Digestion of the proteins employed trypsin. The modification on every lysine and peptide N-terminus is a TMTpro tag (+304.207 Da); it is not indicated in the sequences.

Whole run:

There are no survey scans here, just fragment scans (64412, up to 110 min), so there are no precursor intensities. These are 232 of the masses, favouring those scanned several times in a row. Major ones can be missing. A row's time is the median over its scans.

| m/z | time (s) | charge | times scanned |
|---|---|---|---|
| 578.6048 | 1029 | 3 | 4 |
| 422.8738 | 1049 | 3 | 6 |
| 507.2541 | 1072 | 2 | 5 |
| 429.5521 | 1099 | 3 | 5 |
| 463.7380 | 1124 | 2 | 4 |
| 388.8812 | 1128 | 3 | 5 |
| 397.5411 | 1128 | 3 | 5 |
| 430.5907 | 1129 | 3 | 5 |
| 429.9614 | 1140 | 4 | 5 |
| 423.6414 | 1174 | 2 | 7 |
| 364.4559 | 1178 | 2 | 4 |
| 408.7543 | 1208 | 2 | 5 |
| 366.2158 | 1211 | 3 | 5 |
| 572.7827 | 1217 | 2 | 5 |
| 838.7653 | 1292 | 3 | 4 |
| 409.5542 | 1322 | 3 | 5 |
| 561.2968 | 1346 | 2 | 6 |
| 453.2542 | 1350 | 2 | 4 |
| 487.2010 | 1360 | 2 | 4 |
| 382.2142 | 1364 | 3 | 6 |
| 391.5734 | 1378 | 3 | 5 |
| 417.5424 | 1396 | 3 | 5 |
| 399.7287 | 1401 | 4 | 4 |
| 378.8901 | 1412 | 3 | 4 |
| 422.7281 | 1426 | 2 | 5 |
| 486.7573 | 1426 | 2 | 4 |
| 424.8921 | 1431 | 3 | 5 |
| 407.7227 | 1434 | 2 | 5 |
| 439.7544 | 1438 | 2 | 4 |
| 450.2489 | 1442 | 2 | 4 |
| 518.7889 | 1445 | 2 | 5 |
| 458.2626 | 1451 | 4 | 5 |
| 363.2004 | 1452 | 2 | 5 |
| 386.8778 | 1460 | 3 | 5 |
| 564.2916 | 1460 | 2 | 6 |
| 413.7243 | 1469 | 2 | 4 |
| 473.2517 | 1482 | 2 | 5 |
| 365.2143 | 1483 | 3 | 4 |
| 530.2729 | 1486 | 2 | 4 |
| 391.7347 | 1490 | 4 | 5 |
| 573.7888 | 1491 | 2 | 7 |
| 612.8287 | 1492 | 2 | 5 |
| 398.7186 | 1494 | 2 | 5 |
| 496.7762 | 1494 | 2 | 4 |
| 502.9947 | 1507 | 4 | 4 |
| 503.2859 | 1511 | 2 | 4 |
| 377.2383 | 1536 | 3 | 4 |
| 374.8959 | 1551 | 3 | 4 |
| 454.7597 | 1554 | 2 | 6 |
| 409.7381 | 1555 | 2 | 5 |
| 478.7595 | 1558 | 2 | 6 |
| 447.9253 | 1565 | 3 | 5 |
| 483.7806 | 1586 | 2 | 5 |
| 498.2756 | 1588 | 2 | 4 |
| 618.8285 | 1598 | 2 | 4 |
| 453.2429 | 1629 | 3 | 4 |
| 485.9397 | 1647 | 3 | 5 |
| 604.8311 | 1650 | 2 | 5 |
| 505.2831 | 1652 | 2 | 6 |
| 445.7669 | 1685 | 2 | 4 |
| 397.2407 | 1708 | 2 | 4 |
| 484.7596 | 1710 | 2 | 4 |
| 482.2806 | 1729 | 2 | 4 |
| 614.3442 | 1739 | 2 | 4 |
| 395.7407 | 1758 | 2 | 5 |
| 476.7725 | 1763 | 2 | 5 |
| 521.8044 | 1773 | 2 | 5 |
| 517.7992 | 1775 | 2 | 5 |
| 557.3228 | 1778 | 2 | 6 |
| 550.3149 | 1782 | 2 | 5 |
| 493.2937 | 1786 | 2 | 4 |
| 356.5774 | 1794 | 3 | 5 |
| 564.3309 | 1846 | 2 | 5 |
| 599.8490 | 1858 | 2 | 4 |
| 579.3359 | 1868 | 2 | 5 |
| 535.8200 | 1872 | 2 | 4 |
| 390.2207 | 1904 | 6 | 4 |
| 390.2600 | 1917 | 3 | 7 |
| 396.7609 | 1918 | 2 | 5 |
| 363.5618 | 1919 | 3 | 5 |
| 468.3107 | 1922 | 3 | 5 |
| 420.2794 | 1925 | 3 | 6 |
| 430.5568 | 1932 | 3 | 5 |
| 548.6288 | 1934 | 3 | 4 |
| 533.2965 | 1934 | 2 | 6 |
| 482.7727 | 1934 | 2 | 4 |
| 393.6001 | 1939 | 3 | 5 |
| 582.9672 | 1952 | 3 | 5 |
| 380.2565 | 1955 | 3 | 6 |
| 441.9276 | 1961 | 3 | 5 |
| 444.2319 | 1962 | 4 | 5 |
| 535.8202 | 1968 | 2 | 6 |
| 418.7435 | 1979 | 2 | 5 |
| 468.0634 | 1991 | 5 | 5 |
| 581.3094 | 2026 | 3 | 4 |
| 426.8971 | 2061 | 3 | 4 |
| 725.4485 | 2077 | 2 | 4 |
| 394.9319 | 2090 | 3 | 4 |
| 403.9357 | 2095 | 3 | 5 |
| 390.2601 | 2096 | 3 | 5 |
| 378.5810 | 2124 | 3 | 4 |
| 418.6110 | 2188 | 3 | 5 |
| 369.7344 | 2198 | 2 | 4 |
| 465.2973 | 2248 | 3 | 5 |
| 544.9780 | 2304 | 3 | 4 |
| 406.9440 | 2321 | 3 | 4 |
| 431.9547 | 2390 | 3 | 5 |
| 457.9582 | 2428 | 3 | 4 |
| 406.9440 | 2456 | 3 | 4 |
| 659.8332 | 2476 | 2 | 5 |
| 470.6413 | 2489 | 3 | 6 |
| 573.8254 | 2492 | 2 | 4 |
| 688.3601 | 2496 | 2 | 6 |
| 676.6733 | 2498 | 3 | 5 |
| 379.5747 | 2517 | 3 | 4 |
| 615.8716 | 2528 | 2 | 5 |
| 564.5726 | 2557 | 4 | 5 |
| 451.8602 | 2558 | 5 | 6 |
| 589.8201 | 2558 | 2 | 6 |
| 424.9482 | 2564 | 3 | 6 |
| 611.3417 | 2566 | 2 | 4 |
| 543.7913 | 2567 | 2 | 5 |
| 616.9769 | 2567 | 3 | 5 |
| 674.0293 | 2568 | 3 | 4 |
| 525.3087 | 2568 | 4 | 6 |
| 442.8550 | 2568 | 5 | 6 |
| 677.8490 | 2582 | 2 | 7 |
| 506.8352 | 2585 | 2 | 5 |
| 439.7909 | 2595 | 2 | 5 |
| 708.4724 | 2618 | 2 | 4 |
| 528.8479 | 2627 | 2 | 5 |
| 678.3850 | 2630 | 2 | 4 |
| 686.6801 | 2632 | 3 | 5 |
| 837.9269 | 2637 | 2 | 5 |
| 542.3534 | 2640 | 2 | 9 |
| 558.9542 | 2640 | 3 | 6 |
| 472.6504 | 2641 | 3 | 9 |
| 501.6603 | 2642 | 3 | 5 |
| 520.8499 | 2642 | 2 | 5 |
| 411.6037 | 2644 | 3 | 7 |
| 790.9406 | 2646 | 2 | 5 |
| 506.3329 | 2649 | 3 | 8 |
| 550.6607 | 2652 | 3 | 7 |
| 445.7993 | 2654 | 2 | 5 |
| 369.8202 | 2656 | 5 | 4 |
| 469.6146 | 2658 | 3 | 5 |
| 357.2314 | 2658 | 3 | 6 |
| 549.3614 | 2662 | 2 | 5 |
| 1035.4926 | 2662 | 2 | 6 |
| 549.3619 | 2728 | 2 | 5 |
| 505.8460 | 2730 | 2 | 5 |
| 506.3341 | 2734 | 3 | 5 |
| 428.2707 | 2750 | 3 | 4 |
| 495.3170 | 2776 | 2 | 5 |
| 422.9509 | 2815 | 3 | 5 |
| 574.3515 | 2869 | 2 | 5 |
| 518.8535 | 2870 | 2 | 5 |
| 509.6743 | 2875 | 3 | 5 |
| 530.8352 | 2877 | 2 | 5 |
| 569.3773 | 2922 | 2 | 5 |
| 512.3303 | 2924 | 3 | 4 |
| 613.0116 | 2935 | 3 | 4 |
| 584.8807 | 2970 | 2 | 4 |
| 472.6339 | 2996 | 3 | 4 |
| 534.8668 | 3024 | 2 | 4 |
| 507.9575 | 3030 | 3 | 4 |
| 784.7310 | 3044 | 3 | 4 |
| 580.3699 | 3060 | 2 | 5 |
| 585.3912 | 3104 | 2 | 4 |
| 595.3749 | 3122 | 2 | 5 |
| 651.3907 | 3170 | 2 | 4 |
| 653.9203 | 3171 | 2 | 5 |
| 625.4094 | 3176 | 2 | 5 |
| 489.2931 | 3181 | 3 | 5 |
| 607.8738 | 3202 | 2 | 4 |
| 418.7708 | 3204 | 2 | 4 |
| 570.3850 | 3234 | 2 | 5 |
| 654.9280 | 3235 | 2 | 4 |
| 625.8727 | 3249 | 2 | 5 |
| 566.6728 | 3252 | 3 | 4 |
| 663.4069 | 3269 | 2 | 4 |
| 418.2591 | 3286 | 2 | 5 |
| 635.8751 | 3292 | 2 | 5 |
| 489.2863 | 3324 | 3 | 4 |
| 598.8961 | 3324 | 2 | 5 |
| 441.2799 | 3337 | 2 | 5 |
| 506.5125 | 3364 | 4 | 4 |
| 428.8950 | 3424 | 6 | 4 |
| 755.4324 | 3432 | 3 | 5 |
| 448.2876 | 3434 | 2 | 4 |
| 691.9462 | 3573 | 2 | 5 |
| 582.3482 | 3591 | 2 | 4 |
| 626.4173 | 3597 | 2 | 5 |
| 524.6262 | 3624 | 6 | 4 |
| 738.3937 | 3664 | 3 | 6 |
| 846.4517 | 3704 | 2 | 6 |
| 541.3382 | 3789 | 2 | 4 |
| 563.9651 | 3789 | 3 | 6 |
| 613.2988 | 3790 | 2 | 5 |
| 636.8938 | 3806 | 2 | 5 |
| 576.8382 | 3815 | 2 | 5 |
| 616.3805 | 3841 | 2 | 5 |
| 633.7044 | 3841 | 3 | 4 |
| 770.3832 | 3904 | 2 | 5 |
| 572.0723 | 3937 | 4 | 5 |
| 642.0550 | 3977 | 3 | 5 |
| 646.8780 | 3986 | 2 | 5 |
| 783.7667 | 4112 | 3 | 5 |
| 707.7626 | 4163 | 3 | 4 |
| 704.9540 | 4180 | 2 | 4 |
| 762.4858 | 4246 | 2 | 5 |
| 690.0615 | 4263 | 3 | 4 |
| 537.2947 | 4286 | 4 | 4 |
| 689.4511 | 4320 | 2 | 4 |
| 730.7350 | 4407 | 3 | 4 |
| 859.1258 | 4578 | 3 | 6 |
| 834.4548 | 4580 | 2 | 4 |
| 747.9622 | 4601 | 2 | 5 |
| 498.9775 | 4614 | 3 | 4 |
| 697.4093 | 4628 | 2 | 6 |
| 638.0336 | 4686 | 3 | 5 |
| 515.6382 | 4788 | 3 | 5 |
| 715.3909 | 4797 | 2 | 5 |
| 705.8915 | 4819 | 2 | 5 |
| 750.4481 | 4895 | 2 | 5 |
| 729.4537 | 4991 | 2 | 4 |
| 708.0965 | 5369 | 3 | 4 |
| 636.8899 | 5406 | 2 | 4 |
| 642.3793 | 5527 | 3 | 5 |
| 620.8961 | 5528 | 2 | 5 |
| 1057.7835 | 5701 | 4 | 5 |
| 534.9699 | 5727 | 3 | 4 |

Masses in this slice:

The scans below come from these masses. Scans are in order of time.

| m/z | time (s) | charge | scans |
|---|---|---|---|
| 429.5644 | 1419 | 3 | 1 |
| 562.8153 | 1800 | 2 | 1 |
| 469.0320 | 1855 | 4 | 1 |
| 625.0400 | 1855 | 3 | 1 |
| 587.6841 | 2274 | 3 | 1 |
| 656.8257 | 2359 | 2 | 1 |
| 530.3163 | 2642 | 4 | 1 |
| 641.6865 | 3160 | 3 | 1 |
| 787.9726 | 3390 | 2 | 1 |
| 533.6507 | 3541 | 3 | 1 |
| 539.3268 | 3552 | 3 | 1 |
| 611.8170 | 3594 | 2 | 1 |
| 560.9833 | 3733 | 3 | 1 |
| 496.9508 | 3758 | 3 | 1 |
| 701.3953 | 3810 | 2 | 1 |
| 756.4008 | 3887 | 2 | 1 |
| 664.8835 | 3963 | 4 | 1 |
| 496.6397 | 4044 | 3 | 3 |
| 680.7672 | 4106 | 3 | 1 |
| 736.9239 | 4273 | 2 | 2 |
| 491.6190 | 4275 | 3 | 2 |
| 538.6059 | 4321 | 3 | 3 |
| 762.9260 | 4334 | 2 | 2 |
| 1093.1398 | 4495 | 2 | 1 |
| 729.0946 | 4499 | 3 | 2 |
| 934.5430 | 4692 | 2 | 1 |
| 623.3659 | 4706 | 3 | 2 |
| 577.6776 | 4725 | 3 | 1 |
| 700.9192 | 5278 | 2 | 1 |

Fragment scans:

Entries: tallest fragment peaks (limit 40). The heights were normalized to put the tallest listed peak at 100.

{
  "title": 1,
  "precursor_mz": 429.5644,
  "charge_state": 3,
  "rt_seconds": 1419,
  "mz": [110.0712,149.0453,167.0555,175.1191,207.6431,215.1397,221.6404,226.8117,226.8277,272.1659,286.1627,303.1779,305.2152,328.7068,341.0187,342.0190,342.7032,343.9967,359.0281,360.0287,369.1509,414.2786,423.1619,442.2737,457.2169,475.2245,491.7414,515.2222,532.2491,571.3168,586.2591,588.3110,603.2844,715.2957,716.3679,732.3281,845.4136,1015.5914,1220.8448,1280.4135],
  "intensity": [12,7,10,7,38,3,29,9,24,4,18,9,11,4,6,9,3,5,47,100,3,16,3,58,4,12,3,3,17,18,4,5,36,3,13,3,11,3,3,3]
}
Peaks accounted for: y2 +RQ = 303.18, y4 +ND = 532.25, y5 +A = 603.28, y6 +L = 716.37, y7 +E = 845.41, b1 +H = 442.27, b1^2 = 221.64, b2 +E = 571.32, b2^2 = 286.16, b3^2 +L = 342.70, y4-NH3 = 515.22, y5-NH3 = 586.26, a1 = 414.28, int(ANDR) = 457.22, immonium H = 110.07, cleaved tag = 305.22
Proposed sequence: HELANDRQ
Assignment confidence: 99%

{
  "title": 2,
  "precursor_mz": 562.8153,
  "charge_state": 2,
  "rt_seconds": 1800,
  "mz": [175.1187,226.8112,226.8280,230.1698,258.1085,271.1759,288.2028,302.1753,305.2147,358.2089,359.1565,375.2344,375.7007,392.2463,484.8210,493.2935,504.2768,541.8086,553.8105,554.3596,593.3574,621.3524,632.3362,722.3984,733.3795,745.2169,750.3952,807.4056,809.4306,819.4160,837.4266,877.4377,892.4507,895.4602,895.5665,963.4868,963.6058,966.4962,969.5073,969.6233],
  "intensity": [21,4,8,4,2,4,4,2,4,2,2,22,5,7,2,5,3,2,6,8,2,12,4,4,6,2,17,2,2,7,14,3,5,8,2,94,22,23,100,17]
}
Peaks accounted for: y1 +R = 175.12, y2 +L = 288.20, y3 +S = 375.23, y4 +E = 504.28, y5 +Q = 632.34, y6 +T = 733.38, b1 +S = 392.25, b2 +T = 493.29, b3 +Q = 621.35, b4 +E = 750.40, b5 +S = 837.43, y2-NH3 = 271.18, y3-NH3 = 358.21, b5-H2O = 819.42, a3 = 593.36, a4 = 722.40, a5 = 809.43, precursor-H2O^2 = 553.81, int(TQE) = 359.16, cleaved tag = 305.21
Proposed sequence: STQESLR
Assignment confidence: 99%

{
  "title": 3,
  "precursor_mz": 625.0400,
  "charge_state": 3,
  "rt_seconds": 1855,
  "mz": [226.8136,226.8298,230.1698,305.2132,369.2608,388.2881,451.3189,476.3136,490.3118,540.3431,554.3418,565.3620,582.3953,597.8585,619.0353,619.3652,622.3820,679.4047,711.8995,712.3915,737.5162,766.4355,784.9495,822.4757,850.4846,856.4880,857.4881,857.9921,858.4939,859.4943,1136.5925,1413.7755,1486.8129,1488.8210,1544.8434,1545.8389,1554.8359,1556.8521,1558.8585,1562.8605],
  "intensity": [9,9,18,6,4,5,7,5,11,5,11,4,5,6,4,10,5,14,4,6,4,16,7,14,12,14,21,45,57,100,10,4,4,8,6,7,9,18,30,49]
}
Peaks accounted for: y1 +K = 451.32, y2 +N = 565.36, y3 +G = 622.38, y4 +G = 679.40, y5 +S = 766.44, y9 = 1136.59, b1 +K = 737.52, b1^2 = 369.26, b4^2 +GGQ = 490.31, b5^2 +Q = 554.34, b6^2 +S = 597.86, b9^2 +GGN = 711.90, precursor-H2O^3 = 619.04, precursor-NH3^3 = 619.37, cleaved tag = 305.21
Proposed sequence: KGGQQSGGNK
Assignment confidence: 99%

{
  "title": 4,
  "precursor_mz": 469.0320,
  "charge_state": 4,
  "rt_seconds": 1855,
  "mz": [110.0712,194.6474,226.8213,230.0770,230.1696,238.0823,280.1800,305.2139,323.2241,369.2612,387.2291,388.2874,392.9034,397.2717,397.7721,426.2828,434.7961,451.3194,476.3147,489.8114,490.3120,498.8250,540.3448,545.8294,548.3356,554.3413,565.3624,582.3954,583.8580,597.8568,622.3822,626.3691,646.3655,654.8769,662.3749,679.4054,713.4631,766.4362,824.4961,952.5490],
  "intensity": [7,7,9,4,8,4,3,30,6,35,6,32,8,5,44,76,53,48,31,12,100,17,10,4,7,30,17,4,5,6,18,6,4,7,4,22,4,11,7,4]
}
The same neutral mass as scan 3, at another charge and at about the same time. Shared peaks include scan 3's b4^2, b5^2, b6^2, y1, y2, y3, y4 and y5.
Peaks accounted for: y1 +K = 451.32, y2 +N = 565.36, y3 +G = 622.38, y4 +G = 679.41, y5 +S = 766.44, b1^2 +K = 369.26, b2^2 +G = 397.77, b3^2 +G = 426.28, b4^2 +Q = 490.31, b5^2 +Q = 554.34, b6^2 +S = 597.86, b7^2 +G = 626.37, b8^2 +G = 654.88, y2-NH3 = 548.34, y4-NH3 = 662.37, b5-NH3^2 = 545.83, b8-NH3^2 = 646.37, cleaved tag = 305.21
Proposed sequence: KGGQQSGGNK
Assignment confidence: 99%

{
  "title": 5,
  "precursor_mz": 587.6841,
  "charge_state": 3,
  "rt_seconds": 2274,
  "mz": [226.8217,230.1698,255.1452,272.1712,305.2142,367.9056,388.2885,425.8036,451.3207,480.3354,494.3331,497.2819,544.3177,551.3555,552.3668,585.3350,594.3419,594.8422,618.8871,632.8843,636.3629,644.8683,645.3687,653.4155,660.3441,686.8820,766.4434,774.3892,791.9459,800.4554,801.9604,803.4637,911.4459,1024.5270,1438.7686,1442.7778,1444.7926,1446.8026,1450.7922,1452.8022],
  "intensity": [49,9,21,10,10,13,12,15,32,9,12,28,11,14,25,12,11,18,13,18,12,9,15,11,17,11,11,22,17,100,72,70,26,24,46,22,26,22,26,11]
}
Peaks accounted for: y2 +PR = 272.17, y4 +PQ = 497.28, y5 +Y = 660.34, y6 +N = 774.39, y7 +H = 911.45, y8 +L = 1024.53, b2^2 +KL = 425.80, b3^2 +H = 494.33, b4^2 +N = 551.36, b5^2 +Y = 632.88, y2-NH3 = 255.15, cleaved tag = 305.21
Proposed sequence: KLHNYPQPR
Assignment confidence: 99%

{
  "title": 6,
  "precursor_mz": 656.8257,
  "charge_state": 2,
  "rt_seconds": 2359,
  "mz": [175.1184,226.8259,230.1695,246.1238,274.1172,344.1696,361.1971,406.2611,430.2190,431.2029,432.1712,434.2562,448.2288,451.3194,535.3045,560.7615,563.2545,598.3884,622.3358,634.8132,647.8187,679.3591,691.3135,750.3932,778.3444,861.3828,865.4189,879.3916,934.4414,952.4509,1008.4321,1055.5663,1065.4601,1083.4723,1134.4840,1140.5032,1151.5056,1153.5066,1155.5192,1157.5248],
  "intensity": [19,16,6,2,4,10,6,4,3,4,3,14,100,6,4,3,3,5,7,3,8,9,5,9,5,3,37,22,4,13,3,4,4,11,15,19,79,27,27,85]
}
Peaks accounted for: y1 +R = 175.12, y2 +W = 361.20, y3 +S = 448.23, y4 +D = 563.25, y6 +GA = 691.31, y7 +S = 778.34, y8 +T = 879.39, b1 +E = 434.26, b2 +T = 535.30, b3 +S = 622.34, b4 +G = 679.36, b5 +A = 750.39, b6 +D = 865.42, b7 +S = 952.45, y2-NH3 = 344.17, y3-H2O = 430.22, y3-NH3 = 431.20, y8-H2O = 861.38, b7-H2O = 934.44, a1 = 406.26, precursor-H2O^2 = 647.82, int(SW-CO) = 246.12, int(SW) = 274.12
Proposed sequence: ETSGADSWR
Assignment confidence: 99%

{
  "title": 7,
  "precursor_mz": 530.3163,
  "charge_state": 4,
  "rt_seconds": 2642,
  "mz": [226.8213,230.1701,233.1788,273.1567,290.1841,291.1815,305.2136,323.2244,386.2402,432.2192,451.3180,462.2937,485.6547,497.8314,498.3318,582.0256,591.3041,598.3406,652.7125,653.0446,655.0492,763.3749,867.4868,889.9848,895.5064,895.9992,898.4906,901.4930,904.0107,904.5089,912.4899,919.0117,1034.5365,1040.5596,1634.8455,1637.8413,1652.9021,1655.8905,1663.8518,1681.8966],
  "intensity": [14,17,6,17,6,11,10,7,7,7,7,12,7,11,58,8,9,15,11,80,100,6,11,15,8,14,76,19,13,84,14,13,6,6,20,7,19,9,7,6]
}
Peaks accounted for: y4 = 432.22, y7 +VTM = 763.37, y8^2 +K = 598.34, b3^2 +AKD = 462.29, b5^3 +KV = 485.65, b8^3 +TMG = 582.03, cleaved tag = 305.21
Proposed sequence: AKDKVTMGAER
Assignment confidence: 90%

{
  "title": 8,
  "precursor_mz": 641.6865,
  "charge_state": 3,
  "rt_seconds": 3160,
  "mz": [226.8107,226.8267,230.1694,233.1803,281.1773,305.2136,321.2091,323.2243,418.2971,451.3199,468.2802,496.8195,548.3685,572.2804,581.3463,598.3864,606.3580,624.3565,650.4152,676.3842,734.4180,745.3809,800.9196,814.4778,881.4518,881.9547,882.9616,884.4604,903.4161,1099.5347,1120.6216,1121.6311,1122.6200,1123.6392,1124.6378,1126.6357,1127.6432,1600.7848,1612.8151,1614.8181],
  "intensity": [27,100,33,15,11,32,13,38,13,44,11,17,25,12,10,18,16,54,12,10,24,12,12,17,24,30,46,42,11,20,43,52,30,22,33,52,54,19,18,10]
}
Peaks accounted for: no assignments
Proposed sequence: no peptide assigned

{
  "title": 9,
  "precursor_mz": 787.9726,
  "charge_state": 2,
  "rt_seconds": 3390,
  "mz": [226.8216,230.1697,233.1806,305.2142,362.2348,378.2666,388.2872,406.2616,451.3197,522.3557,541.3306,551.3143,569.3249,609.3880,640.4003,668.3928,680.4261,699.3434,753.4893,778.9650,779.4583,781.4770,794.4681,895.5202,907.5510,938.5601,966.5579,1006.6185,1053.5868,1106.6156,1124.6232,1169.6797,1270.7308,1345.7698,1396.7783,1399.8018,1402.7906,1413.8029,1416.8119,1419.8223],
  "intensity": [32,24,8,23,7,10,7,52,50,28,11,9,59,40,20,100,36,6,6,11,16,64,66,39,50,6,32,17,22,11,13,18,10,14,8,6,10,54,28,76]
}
Peaks accounted for: y1 +K = 451.32, y2 +A = 522.36, y3 +S = 609.39, y4 +A = 680.43, y5 +N = 794.47, y6 +I = 907.55, y7 +V = 1006.62, y8 +Y = 1169.68, b1 +T = 406.26, b2 +Y = 569.32, b3 +V = 668.39, b4 +I = 781.48, b5 +N = 895.52, b6 +A = 966.56, b7 +S = 1053.59, b8 +A = 1124.62, b2-H2O = 551.31, b8-H2O = 1106.62, a1 = 378.27, a2 = 541.33, a3 = 640.40, a6 = 938.56, precursor-H2O^2 = 778.97, precursor-NH3^2 = 779.46, cleaved tag = 305.21
Proposed sequence: TYVINASAK
Assignment confidence: 99%

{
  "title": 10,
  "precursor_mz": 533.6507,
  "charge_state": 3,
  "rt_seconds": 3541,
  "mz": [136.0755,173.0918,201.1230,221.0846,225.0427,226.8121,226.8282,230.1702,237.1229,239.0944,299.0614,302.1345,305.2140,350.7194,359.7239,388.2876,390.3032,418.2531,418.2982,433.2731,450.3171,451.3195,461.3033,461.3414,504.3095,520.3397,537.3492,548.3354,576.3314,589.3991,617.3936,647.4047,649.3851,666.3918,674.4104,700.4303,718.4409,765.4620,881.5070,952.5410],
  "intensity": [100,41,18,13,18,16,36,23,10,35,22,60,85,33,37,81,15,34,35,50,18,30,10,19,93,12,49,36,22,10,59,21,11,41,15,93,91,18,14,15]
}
Peaks accounted for: y1 +K = 451.32, y2 +N[Ammonia-loss] = 548.34, y3 +V = 647.40, y4^2 +A = 359.72, b1 +Q = 433.27, b2 +A = 504.31, b3 +L = 617.39, b4 +T = 718.44, b5 +Y = 881.51, b6 +A = 952.54, b4-H2O = 700.43, a3 = 589.40, immonium Y = 136.08, cleaved tag = 305.21
Proposed sequence: QALTYAVN[Ammonia-loss]K
Assignment confidence: 75%

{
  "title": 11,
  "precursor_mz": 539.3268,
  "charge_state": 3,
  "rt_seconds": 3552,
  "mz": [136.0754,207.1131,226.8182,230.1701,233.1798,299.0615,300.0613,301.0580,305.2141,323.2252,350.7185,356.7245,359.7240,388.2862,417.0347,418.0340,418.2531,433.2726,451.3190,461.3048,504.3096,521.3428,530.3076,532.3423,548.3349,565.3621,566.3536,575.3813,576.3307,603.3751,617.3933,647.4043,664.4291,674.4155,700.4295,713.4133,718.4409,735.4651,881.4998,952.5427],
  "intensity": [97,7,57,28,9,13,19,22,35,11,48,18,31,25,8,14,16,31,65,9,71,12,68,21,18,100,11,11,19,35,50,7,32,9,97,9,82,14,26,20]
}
Peaks accounted for: y1 +K = 451.32, y2 +N = 565.36, y3 +V = 664.43, y4 +A = 735.47, b1 +Q = 433.27, b2 +A = 504.31, b3 +L = 617.39, b4 +T = 718.44, b5 +Y = 881.50, b6 +A = 952.54, y2-NH3 = 548.33, y3-NH3 = 647.40, y4-NH3^2 = 359.72, b4-H2O = 700.43, immonium Y = 136.08, cleaved tag = 305.21
Proposed sequence: QALTYAVNK
Assignment confidence: 99%

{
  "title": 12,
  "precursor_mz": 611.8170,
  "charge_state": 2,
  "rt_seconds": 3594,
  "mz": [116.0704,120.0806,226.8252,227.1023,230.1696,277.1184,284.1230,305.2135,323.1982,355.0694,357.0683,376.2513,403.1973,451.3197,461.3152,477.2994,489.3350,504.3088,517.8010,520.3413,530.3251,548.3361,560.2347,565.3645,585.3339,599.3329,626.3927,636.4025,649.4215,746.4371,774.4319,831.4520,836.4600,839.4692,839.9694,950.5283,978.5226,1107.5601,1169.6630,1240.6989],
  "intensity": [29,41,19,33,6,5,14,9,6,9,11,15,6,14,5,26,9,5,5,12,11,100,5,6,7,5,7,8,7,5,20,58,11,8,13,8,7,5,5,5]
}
Peaks accounted for: y1 +P = 116.07, b1 +A = 376.25, b2 +T = 477.30, b3 +A = 548.34, b5 +PE = 774.43, b6 +G = 831.45, b7 +F = 978.52, b8 +E = 1107.56, y2-H2O = 227.10, y5-H2O = 560.23, b3-H2O = 530.33, a3 = 520.34, a5 = 746.44, a7 = 950.53, int(FE) = 277.12, int(PEG) = 284.12, immonium F = 120.08, cleaved tag = 305.21
Proposed sequence: ATAPEGFEP
Assignment confidence: 99%

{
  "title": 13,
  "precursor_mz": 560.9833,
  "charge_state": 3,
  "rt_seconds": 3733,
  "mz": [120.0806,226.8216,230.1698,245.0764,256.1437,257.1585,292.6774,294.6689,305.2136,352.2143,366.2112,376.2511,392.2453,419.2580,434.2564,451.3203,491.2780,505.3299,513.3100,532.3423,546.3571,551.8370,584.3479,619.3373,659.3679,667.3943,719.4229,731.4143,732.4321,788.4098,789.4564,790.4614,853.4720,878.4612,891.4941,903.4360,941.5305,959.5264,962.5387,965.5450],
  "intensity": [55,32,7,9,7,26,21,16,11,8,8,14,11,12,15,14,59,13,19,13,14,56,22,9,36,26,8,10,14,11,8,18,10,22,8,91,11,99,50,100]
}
Peaks accounted for: y1 +K = 451.32, y3 +SE = 667.39, y4 +W = 853.47, b1 +A = 376.25, b2 +H = 513.31, b2^2 = 257.16, b3 +A = 584.35, b3^2 = 292.68, b4 +F = 731.41, b4^2 = 366.21, immonium F = 120.08, cleaved tag = 305.21
Proposed sequence: AHAFPWSEK
Assignment confidence: 99%

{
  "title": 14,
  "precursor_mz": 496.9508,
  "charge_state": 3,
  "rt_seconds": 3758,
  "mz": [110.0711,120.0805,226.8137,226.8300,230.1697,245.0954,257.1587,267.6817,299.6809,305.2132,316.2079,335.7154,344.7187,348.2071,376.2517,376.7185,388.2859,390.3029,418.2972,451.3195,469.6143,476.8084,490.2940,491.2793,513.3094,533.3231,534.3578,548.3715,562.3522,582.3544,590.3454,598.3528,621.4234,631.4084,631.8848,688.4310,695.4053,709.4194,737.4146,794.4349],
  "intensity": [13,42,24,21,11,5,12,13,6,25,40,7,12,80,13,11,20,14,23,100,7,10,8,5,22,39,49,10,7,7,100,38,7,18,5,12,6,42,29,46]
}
Peaks accounted for: y1 +K = 451.32, y2 +M[Oxidation] = 598.35, y2^2 = 299.68, y3 +P = 695.41, y3^2 = 348.21, y4^2 +G = 376.72, b1 +I = 418.30, b2 +D = 533.32, b3 +G = 590.35, b4 +F = 737.41, b5 +G = 794.43, y2-CH4SO = 534.36, y2-CH4SO^2 = 267.68, y3-CH4SO = 631.41, y3-CH4SO^2 = 316.21, y4-CH4SO = 688.43, y4-CH4SO^2 = 344.72, a1 = 390.30, a3 = 562.35, a4 = 709.42, precursor-NH3^3 = 491.28, int(PM[Oxidation]) = 245.10, immonium F = 120.08, cleaved tag = 305.21
Proposed sequence: IDGFGPM[Oxidation]K
Assignment confidence: 99%

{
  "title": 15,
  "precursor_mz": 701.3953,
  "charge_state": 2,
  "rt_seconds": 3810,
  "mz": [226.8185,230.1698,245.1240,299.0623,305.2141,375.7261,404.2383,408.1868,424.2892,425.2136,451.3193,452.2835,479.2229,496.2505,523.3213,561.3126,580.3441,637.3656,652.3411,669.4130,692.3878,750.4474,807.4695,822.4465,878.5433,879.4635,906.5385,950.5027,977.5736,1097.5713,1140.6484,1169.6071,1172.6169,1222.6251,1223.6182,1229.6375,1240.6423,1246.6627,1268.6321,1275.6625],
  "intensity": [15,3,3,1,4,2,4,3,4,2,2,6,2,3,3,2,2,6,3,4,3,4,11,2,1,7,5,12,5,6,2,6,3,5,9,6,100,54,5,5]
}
Peaks accounted for: y3 +YSR = 425.21, y4 +A = 496.25, y6 +GV = 652.34, y8 +GI = 822.45, y9 +G = 879.46, y10 +A = 950.50, b1 +F = 452.28, b2 +A = 523.32, b3 +G = 580.34, b4 +G = 637.37, b5 +I = 750.45, b6 +G = 807.47, b7 +V = 906.54, b8 +A = 977.57, b9 +Y = 1140.65, y2-NH3 = 245.12, y3-NH3 = 408.19, y4-NH3 = 479.22, a1 = 424.29, a7 = 878.54, precursor-H2O^2 = 692.39, cleaved tag = 305.21
Proposed sequence: FAGGIGVAYSR
Assignment confidence: 99%

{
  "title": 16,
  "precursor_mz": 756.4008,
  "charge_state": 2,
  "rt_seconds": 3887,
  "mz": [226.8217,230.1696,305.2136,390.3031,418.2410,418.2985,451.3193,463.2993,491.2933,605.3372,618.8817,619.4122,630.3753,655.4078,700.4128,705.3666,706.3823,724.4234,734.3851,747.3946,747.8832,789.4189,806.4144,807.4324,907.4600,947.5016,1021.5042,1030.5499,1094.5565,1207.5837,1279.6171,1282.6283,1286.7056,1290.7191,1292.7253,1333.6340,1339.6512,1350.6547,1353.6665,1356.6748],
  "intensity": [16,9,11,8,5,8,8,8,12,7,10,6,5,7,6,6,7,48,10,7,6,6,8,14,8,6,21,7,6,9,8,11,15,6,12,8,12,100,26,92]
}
Peaks accounted for: y4 = 418.24, y6 +WT = 705.37, y7 +T = 806.41, y8 +T = 907.46, y9 +N = 1021.50, b1 +W = 491.29, b2 +N = 605.34, b3 +T = 706.38, b4 +T = 807.43, b6 +WT = 1094.56, b4-H2O = 789.42, a1 = 463.30, precursor-H2O^2 = 747.39, precursor-NH3^2 = 747.88, cleaved tag = 305.21
Proposed sequence: WNTTWTAATR
Assignment confidence: 99%

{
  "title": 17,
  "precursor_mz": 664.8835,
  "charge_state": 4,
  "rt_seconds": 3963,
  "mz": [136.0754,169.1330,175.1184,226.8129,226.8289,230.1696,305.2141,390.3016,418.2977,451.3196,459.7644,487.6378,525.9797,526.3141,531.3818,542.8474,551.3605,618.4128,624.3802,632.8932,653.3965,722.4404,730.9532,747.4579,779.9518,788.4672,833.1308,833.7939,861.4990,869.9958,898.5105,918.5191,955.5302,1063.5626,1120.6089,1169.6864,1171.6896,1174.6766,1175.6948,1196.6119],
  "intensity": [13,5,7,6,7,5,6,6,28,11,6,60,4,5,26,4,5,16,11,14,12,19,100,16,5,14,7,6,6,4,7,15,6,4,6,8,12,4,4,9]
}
Peaks accounted for: y1 +R = 175.12, y7^2 = 551.36, y8^2 +Y = 632.89, y10^2 +PV = 730.95, y10^3 = 487.64, y11^2 +D = 788.47, y11^3 = 525.98, y12^2 +Y = 870.00, y13^2 +G = 898.51, y14^2 +N = 955.53, y16^2 +SE = 1063.56, b1 +L = 418.30, b2 +L = 531.38, b3 +S = 618.41, b4 +E = 747.46, b5 +N = 861.50, b6 +G = 918.52, b8 +YD = 1196.61, y7-NH3^2 = 542.85, y8-NH3^2 = 624.38, y10-NH3^2 = 722.44, y11-NH3^2 = 779.95, a1 = 390.30, immonium Y = 136.08, cleaved tag = 305.21, y11^3 isotope = 526.31
Proposed sequence: LLSENGYDPVYGARPLKR
Assignment confidence: 99%

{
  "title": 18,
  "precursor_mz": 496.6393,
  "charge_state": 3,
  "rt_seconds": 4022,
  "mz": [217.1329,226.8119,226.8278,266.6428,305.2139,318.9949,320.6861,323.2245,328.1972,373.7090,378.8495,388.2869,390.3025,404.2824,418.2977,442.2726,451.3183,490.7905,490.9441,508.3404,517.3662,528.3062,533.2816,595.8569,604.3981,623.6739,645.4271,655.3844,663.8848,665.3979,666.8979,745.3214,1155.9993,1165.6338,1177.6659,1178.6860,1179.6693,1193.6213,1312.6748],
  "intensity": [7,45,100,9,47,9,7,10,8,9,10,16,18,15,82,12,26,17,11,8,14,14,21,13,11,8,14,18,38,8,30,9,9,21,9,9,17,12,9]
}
Peaks accounted for: no assignments
Proposed sequence: no reliable match

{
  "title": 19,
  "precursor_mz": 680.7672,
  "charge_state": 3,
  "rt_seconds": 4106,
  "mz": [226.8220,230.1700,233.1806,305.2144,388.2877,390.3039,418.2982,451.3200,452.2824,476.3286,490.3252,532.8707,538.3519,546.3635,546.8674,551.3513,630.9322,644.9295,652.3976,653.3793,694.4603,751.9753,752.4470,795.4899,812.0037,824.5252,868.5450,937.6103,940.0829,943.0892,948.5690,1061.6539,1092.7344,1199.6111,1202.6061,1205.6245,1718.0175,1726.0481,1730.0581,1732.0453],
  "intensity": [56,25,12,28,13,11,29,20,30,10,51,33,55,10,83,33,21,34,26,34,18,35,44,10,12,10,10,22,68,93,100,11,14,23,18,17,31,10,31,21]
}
Peaks accounted for: y1 +K = 451.32, y2 +S = 538.35, y3 +D = 653.38, y4 +V = 752.45, y6 +PV = 948.57, y7 +L = 1061.65, y9^2 +EK = 812.00, b1 +I = 418.30, b3^2 +EK = 490.33, b4 +L = 1092.73, b4^2 = 546.87, b6^2 +PV = 644.93, b7^2 +V = 694.46, b8^2 +D = 751.98, b9^2 +S = 795.49, a1 = 390.30, cleaved tag = 305.21
Proposed sequence: IEKLPVVDSK
Assignment confidence: 99%

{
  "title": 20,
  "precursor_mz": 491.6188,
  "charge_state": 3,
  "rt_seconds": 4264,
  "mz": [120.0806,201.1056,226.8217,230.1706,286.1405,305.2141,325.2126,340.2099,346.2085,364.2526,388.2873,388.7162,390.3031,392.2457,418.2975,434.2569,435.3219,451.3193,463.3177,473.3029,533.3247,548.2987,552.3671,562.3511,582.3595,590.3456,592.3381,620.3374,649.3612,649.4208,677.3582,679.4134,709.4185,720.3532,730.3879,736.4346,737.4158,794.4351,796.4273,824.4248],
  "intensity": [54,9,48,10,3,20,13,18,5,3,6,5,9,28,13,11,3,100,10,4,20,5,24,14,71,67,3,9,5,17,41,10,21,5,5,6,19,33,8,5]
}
Compared with scan 14, this peptide measures about 16.00 Da lighter. Recurring here: that scan's b1, b2, b3, b4, b5 and y1. Shifted by that mass, divided by the ion's charge: scan 14's y2 to 582.36, y3 to 679.41, y3^2 to 340.21.
Peaks accounted for: y1 +K = 451.32, y2 +M = 582.36, y3 +P = 679.41, y3^2 = 340.21, y4 +G = 736.43, b1 +I = 418.30, b2 +D = 533.32, b3 +G = 590.35, b4 +F = 737.42, b5 +G = 794.44, a1 = 390.30, a3 = 562.35, a4 = 709.42, immonium F = 120.08, cleaved tag = 305.21
Proposed sequence: IDGFGPMK
Assignment confidence: 99%

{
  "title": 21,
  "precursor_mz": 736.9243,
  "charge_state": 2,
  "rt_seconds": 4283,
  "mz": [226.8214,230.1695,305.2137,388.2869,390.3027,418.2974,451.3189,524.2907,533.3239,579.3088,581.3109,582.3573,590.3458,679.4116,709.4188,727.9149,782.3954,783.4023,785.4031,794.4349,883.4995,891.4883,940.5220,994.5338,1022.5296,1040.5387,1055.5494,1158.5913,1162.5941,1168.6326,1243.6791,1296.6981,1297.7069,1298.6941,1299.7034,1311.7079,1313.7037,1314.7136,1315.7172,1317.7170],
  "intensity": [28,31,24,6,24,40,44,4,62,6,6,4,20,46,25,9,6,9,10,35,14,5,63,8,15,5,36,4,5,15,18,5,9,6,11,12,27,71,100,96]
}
Same neutral mass as scan 20, at another charge and at about the same time. The peaks in common include scan 20's b1, b2, b3, b5, y1, y2 and y3.
Peaks accounted for: y1 +K = 451.32, y2 +M = 582.36, y3 +P = 679.41, y5 +FG = 883.50, y6 +G = 940.52, y7 +D = 1055.55, b1 +I = 418.30, b2 +D = 533.32, b3 +G = 590.35, b5 +FG = 794.43, b6 +P = 891.49, b7 +M = 1022.53, a1 = 390.30, a7 = 994.53, precursor-H2O^2 = 727.91, cleaved tag = 305.21
Proposed sequence: IDGFGPMK
Assignment confidence: 99%

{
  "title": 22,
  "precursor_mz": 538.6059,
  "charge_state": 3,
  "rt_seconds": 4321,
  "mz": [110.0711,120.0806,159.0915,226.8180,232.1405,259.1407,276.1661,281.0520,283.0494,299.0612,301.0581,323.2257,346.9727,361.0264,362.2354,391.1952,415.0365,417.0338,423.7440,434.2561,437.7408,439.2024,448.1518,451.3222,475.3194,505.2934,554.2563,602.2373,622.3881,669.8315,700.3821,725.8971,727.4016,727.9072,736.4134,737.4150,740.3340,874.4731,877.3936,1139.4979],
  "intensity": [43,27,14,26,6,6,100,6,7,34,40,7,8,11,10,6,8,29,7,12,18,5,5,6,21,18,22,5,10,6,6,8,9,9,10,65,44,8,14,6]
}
Peaks accounted for: y2 +TR = 276.17, y3 +D = 391.20, y4 +Y = 554.26, y5 +W = 740.33, y6 +H = 877.39, y6^2 = 439.20, y8 +FD = 1139.50, b1 +G = 362.24, b2 +L = 475.32, b3 +F = 622.39, b4 +D = 737.42, b5 +H = 874.47, b5^2 = 437.74, b8^2 +WYD = 669.83, y2-NH3 = 259.14, int(DHWY) = 602.24, immonium H = 110.07, immonium F = 120.08, immonium W = 159.09
Proposed sequence: GLFDHWYDTR
Assignment confidence: 99%

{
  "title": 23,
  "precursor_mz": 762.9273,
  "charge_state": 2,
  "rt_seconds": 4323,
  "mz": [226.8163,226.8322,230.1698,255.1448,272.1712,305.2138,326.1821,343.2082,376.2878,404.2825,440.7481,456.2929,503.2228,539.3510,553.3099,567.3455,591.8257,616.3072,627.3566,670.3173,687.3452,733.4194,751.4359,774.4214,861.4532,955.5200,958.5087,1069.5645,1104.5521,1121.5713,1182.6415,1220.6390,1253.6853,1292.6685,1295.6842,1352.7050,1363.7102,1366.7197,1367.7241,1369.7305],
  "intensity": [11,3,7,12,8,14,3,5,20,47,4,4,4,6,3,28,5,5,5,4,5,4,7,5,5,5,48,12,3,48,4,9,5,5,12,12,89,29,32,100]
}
Peaks accounted for: y2 +PR = 272.17, y3 +A = 343.21, y4 +L = 456.29, y6 +GN = 627.36, y7 +F = 774.42, y8 +S = 861.45, y9 +P = 958.51, y10 +Y = 1121.57, b1 +V = 404.28, b2 +Y = 567.35, b4 +PS = 751.44, b6 +FG = 955.52, b7 +N = 1069.56, b8 +L = 1182.64, b9 +A = 1253.69, y2-NH3 = 255.14, y3-NH3 = 326.18, y5-NH3 = 553.31, y10-NH3 = 1104.55, b4-H2O = 733.42, a1 = 376.29, a2 = 539.35, int(PSFGN) = 503.22, int(PSFGNL) = 616.31, cleaved tag = 305.21
Proposed sequence: VYPSFGNLAPR
Assignment confidence: 99%

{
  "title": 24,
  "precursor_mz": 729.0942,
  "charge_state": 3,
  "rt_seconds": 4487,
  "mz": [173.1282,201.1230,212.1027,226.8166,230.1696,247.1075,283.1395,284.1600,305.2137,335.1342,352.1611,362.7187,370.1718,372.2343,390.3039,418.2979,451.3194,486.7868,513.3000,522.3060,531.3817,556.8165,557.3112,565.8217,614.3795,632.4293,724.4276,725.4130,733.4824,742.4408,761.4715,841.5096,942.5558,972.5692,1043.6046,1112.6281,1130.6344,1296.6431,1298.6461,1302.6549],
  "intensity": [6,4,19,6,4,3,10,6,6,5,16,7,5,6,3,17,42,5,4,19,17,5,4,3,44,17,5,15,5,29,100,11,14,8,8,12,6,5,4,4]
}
Peaks accounted for: y1 +K = 451.32, y2 +Y = 614.38, y3 +Q = 742.44, y4 +V = 841.51, y5 +T = 942.56, b1 +I = 418.30, b2 +L = 531.38, b3 +T = 632.43, b4 +E = 761.47, b6 +PN = 972.57, b7 +A = 1043.60, b8 +S = 1130.63, y3-H2O = 724.43, y3-NH3 = 725.41, b8-H2O = 1112.63, a1 = 390.30, int(SI-CO) = 173.13, int(SI) = 201.12, int(PN) = 212.10, int(PNA) = 283.14, int(PNAS) = 370.17, cleaved tag = 305.21
Proposed sequence: ILTEPNASITVQYK
Assignment confidence: 99%

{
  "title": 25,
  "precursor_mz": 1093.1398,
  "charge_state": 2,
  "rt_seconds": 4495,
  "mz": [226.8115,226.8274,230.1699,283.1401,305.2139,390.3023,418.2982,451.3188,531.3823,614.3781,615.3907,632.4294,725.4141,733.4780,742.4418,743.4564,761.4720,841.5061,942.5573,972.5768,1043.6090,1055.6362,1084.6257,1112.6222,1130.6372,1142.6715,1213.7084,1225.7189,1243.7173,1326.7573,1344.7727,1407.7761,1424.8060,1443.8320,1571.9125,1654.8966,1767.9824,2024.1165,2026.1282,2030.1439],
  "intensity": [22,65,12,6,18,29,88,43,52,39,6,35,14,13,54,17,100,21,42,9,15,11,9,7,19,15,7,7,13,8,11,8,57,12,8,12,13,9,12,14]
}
Same neutral mass as scan 24, in a different charge state and at about the same time. The peaks in common include that scan's b6, b7, b8, y1, y2, y3, y4 and y5.
Peaks accounted for: y1 +K = 451.32, y2 +Y = 614.38, y3 +Q = 742.44, y4 +V = 841.51, y5 +T = 942.56, y6 +I = 1055.64, y7 +S = 1142.67, y8 +A = 1213.71, y10 +PN = 1424.81, y12 +TE = 1654.90, y13 +L = 1767.98, b1 +I = 418.30, b2 +L = 531.38, b3 +T = 632.43, b4 +E = 761.47, b6 +PN = 972.58, b7 +A = 1043.61, b8 +S = 1130.64, b9 +I = 1243.72, b10 +T = 1344.77, b11 +V = 1443.83, y3-NH3 = 725.41, y10-NH3 = 1407.78, b4-H2O = 743.46, b8-H2O = 1112.62, b9-H2O = 1225.72, b10-H2O = 1326.76, a1 = 390.30, a4 = 733.48, precursor-NH3^2 = 1084.63, int(PNA) = 283.14, cleaved tag = 305.21
Proposed sequence: ILTEPNASITVQYK
Assignment confidence: 99%

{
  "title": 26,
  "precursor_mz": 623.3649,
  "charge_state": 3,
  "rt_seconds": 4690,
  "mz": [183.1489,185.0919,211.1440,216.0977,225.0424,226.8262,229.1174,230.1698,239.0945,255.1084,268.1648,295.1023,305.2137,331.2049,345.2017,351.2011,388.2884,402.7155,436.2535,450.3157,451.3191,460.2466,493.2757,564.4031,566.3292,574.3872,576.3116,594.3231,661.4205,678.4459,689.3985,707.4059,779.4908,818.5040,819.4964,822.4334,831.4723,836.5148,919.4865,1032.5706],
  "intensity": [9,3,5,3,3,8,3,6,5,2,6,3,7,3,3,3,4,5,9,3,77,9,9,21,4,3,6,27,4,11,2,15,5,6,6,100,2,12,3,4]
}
Peaks accounted for: y1 +K = 451.32, y2 +I = 564.40, y3 +N = 678.45, y4 +T = 779.49, y5 +G = 836.51, b1 +M = 436.25, b2 +G = 493.28, b3 +T = 594.32, b4 +L = 707.41, b5 +D = 822.43, b6 +P = 919.49, b7 +L = 1032.57, y3-NH3 = 661.42, y5-H2O = 818.50, b3-H2O = 576.31, b4-H2O = 689.40, a3 = 566.33, int(PL-CO) = 183.15, int(PL) = 211.14, int(TN) = 216.10, int(LD) = 229.12, int(PLG) = 268.16, cleaved tag = 305.21
Proposed sequence: MGTLDPLGTNIK
Assignment confidence: 99%

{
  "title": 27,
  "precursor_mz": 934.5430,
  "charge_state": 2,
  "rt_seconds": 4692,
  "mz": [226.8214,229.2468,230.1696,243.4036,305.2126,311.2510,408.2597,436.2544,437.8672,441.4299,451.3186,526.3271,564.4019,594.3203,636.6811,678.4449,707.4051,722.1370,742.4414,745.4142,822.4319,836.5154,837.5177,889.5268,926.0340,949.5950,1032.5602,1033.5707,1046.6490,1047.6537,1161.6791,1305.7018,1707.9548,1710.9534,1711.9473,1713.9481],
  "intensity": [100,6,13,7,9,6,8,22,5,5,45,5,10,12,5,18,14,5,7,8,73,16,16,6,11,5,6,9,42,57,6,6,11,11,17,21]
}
The same neutral mass as scan 26, at another charge and at about the same time. Recurring here: that scan's b3, b4, b5, b7, y1, y2, y3 and y5.
Peaks accounted for: y1 +K = 451.32, y2 +I = 564.40, y3 +N = 678.44, y5 +GT = 836.52, y6 +L = 949.60, y7 +P = 1046.65, y8 +D = 1161.68, b1 +M = 436.25, b3 +GT = 594.32, b4 +L = 707.41, b5 +D = 822.43, b7 +PL = 1032.56, a1 = 408.26, precursor-NH3^2 = 926.03, cleaved tag = 305.21, y5 isotope = 837.52
Proposed sequence: MGTLDPLGTNIK
Assignment confidence: 99%

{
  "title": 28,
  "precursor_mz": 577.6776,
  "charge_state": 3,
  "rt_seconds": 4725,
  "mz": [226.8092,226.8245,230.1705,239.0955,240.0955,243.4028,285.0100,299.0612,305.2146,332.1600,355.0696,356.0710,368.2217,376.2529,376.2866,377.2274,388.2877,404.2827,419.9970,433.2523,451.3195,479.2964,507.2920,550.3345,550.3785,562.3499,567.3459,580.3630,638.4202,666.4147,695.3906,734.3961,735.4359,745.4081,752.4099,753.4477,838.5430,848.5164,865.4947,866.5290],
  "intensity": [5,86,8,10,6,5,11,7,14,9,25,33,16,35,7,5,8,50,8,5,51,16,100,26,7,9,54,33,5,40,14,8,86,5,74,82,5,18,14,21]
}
Peaks accounted for: y1 +K = 451.32, y2 +E = 580.36, y3 +D = 695.39, y4 +G = 752.41, y5 +L = 865.49, y5^2 = 433.25, b1 +V = 404.28, b2 +Y = 567.35, b3 +V = 666.41, b4 +S = 753.45, b5 +I = 866.53, y2-H2O = 562.35, y4-H2O = 734.40, b4-H2O = 735.44, b5-H2O = 848.52, a1 = 376.29, a3 = 638.42, cleaved tag = 305.21
Proposed sequence: VYVSILGDEK
Assignment confidence: 99%

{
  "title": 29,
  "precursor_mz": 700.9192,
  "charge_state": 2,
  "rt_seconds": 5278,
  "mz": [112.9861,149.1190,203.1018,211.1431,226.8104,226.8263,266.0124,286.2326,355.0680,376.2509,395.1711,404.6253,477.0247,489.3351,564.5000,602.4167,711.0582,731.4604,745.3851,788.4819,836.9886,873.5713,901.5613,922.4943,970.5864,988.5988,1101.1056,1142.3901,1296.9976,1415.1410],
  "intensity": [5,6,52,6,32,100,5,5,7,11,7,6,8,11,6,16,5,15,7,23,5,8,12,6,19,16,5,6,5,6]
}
Peaks accounted for: y2 +PS = 203.10, b1 +A = 376.25, b2 +L = 489.34, b3 +L = 602.42, b4 +E = 731.46, b5 +G = 788.48, b6 +L = 901.56, b7 +S = 988.60, b7-H2O = 970.59, a6 = 873.57, int(PL) = 211.14
Proposed sequence: ALLEGLSPLPS
Assignment confidence: 99%

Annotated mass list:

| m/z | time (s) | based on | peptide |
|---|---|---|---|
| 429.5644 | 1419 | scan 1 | HELANDRQ |
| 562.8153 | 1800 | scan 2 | STQESLR |
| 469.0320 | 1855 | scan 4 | KGGQQSGGNK |
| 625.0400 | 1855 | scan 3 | KGGQQSGGNK |
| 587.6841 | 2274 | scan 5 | KLHNYPQPR |
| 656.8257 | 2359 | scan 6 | ETSGADSWR |
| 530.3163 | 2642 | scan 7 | AKDKVTMGAER |
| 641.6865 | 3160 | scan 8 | no label |
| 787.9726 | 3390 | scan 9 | TYVINASAK |
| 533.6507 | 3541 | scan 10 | QALTYAVN[Ammonia-loss]K (uncertain) |
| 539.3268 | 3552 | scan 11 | QALTYAVNK |
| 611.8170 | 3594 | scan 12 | ATAPEGFEP |
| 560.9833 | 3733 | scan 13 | AHAFPWSEK |
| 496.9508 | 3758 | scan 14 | IDGFGPM[Oxidation]K |
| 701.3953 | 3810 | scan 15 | FAGGIGVAYSR |
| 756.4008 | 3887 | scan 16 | WNTTWTAATR |
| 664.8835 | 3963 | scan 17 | LLSENGYDPVYGARPLKR |
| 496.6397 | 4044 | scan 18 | no label |
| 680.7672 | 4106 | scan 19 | IEKLPVVDSK |
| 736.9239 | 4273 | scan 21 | IDGFGPMK |
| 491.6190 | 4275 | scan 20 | IDGFGPMK |
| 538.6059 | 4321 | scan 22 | GLFDHWYDTR |
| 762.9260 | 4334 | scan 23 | VYPSFGNLAPR |
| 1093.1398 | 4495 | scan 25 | ILTEPNASITVQYK |
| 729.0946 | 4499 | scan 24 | ILTEPNASITVQYK |
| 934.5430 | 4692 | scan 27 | MGTLDPLGTNIK |
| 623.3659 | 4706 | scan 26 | MGTLDPLGTNIK |
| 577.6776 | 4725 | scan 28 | VYVSILGDEK |
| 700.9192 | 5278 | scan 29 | ALLEGLSPLPS |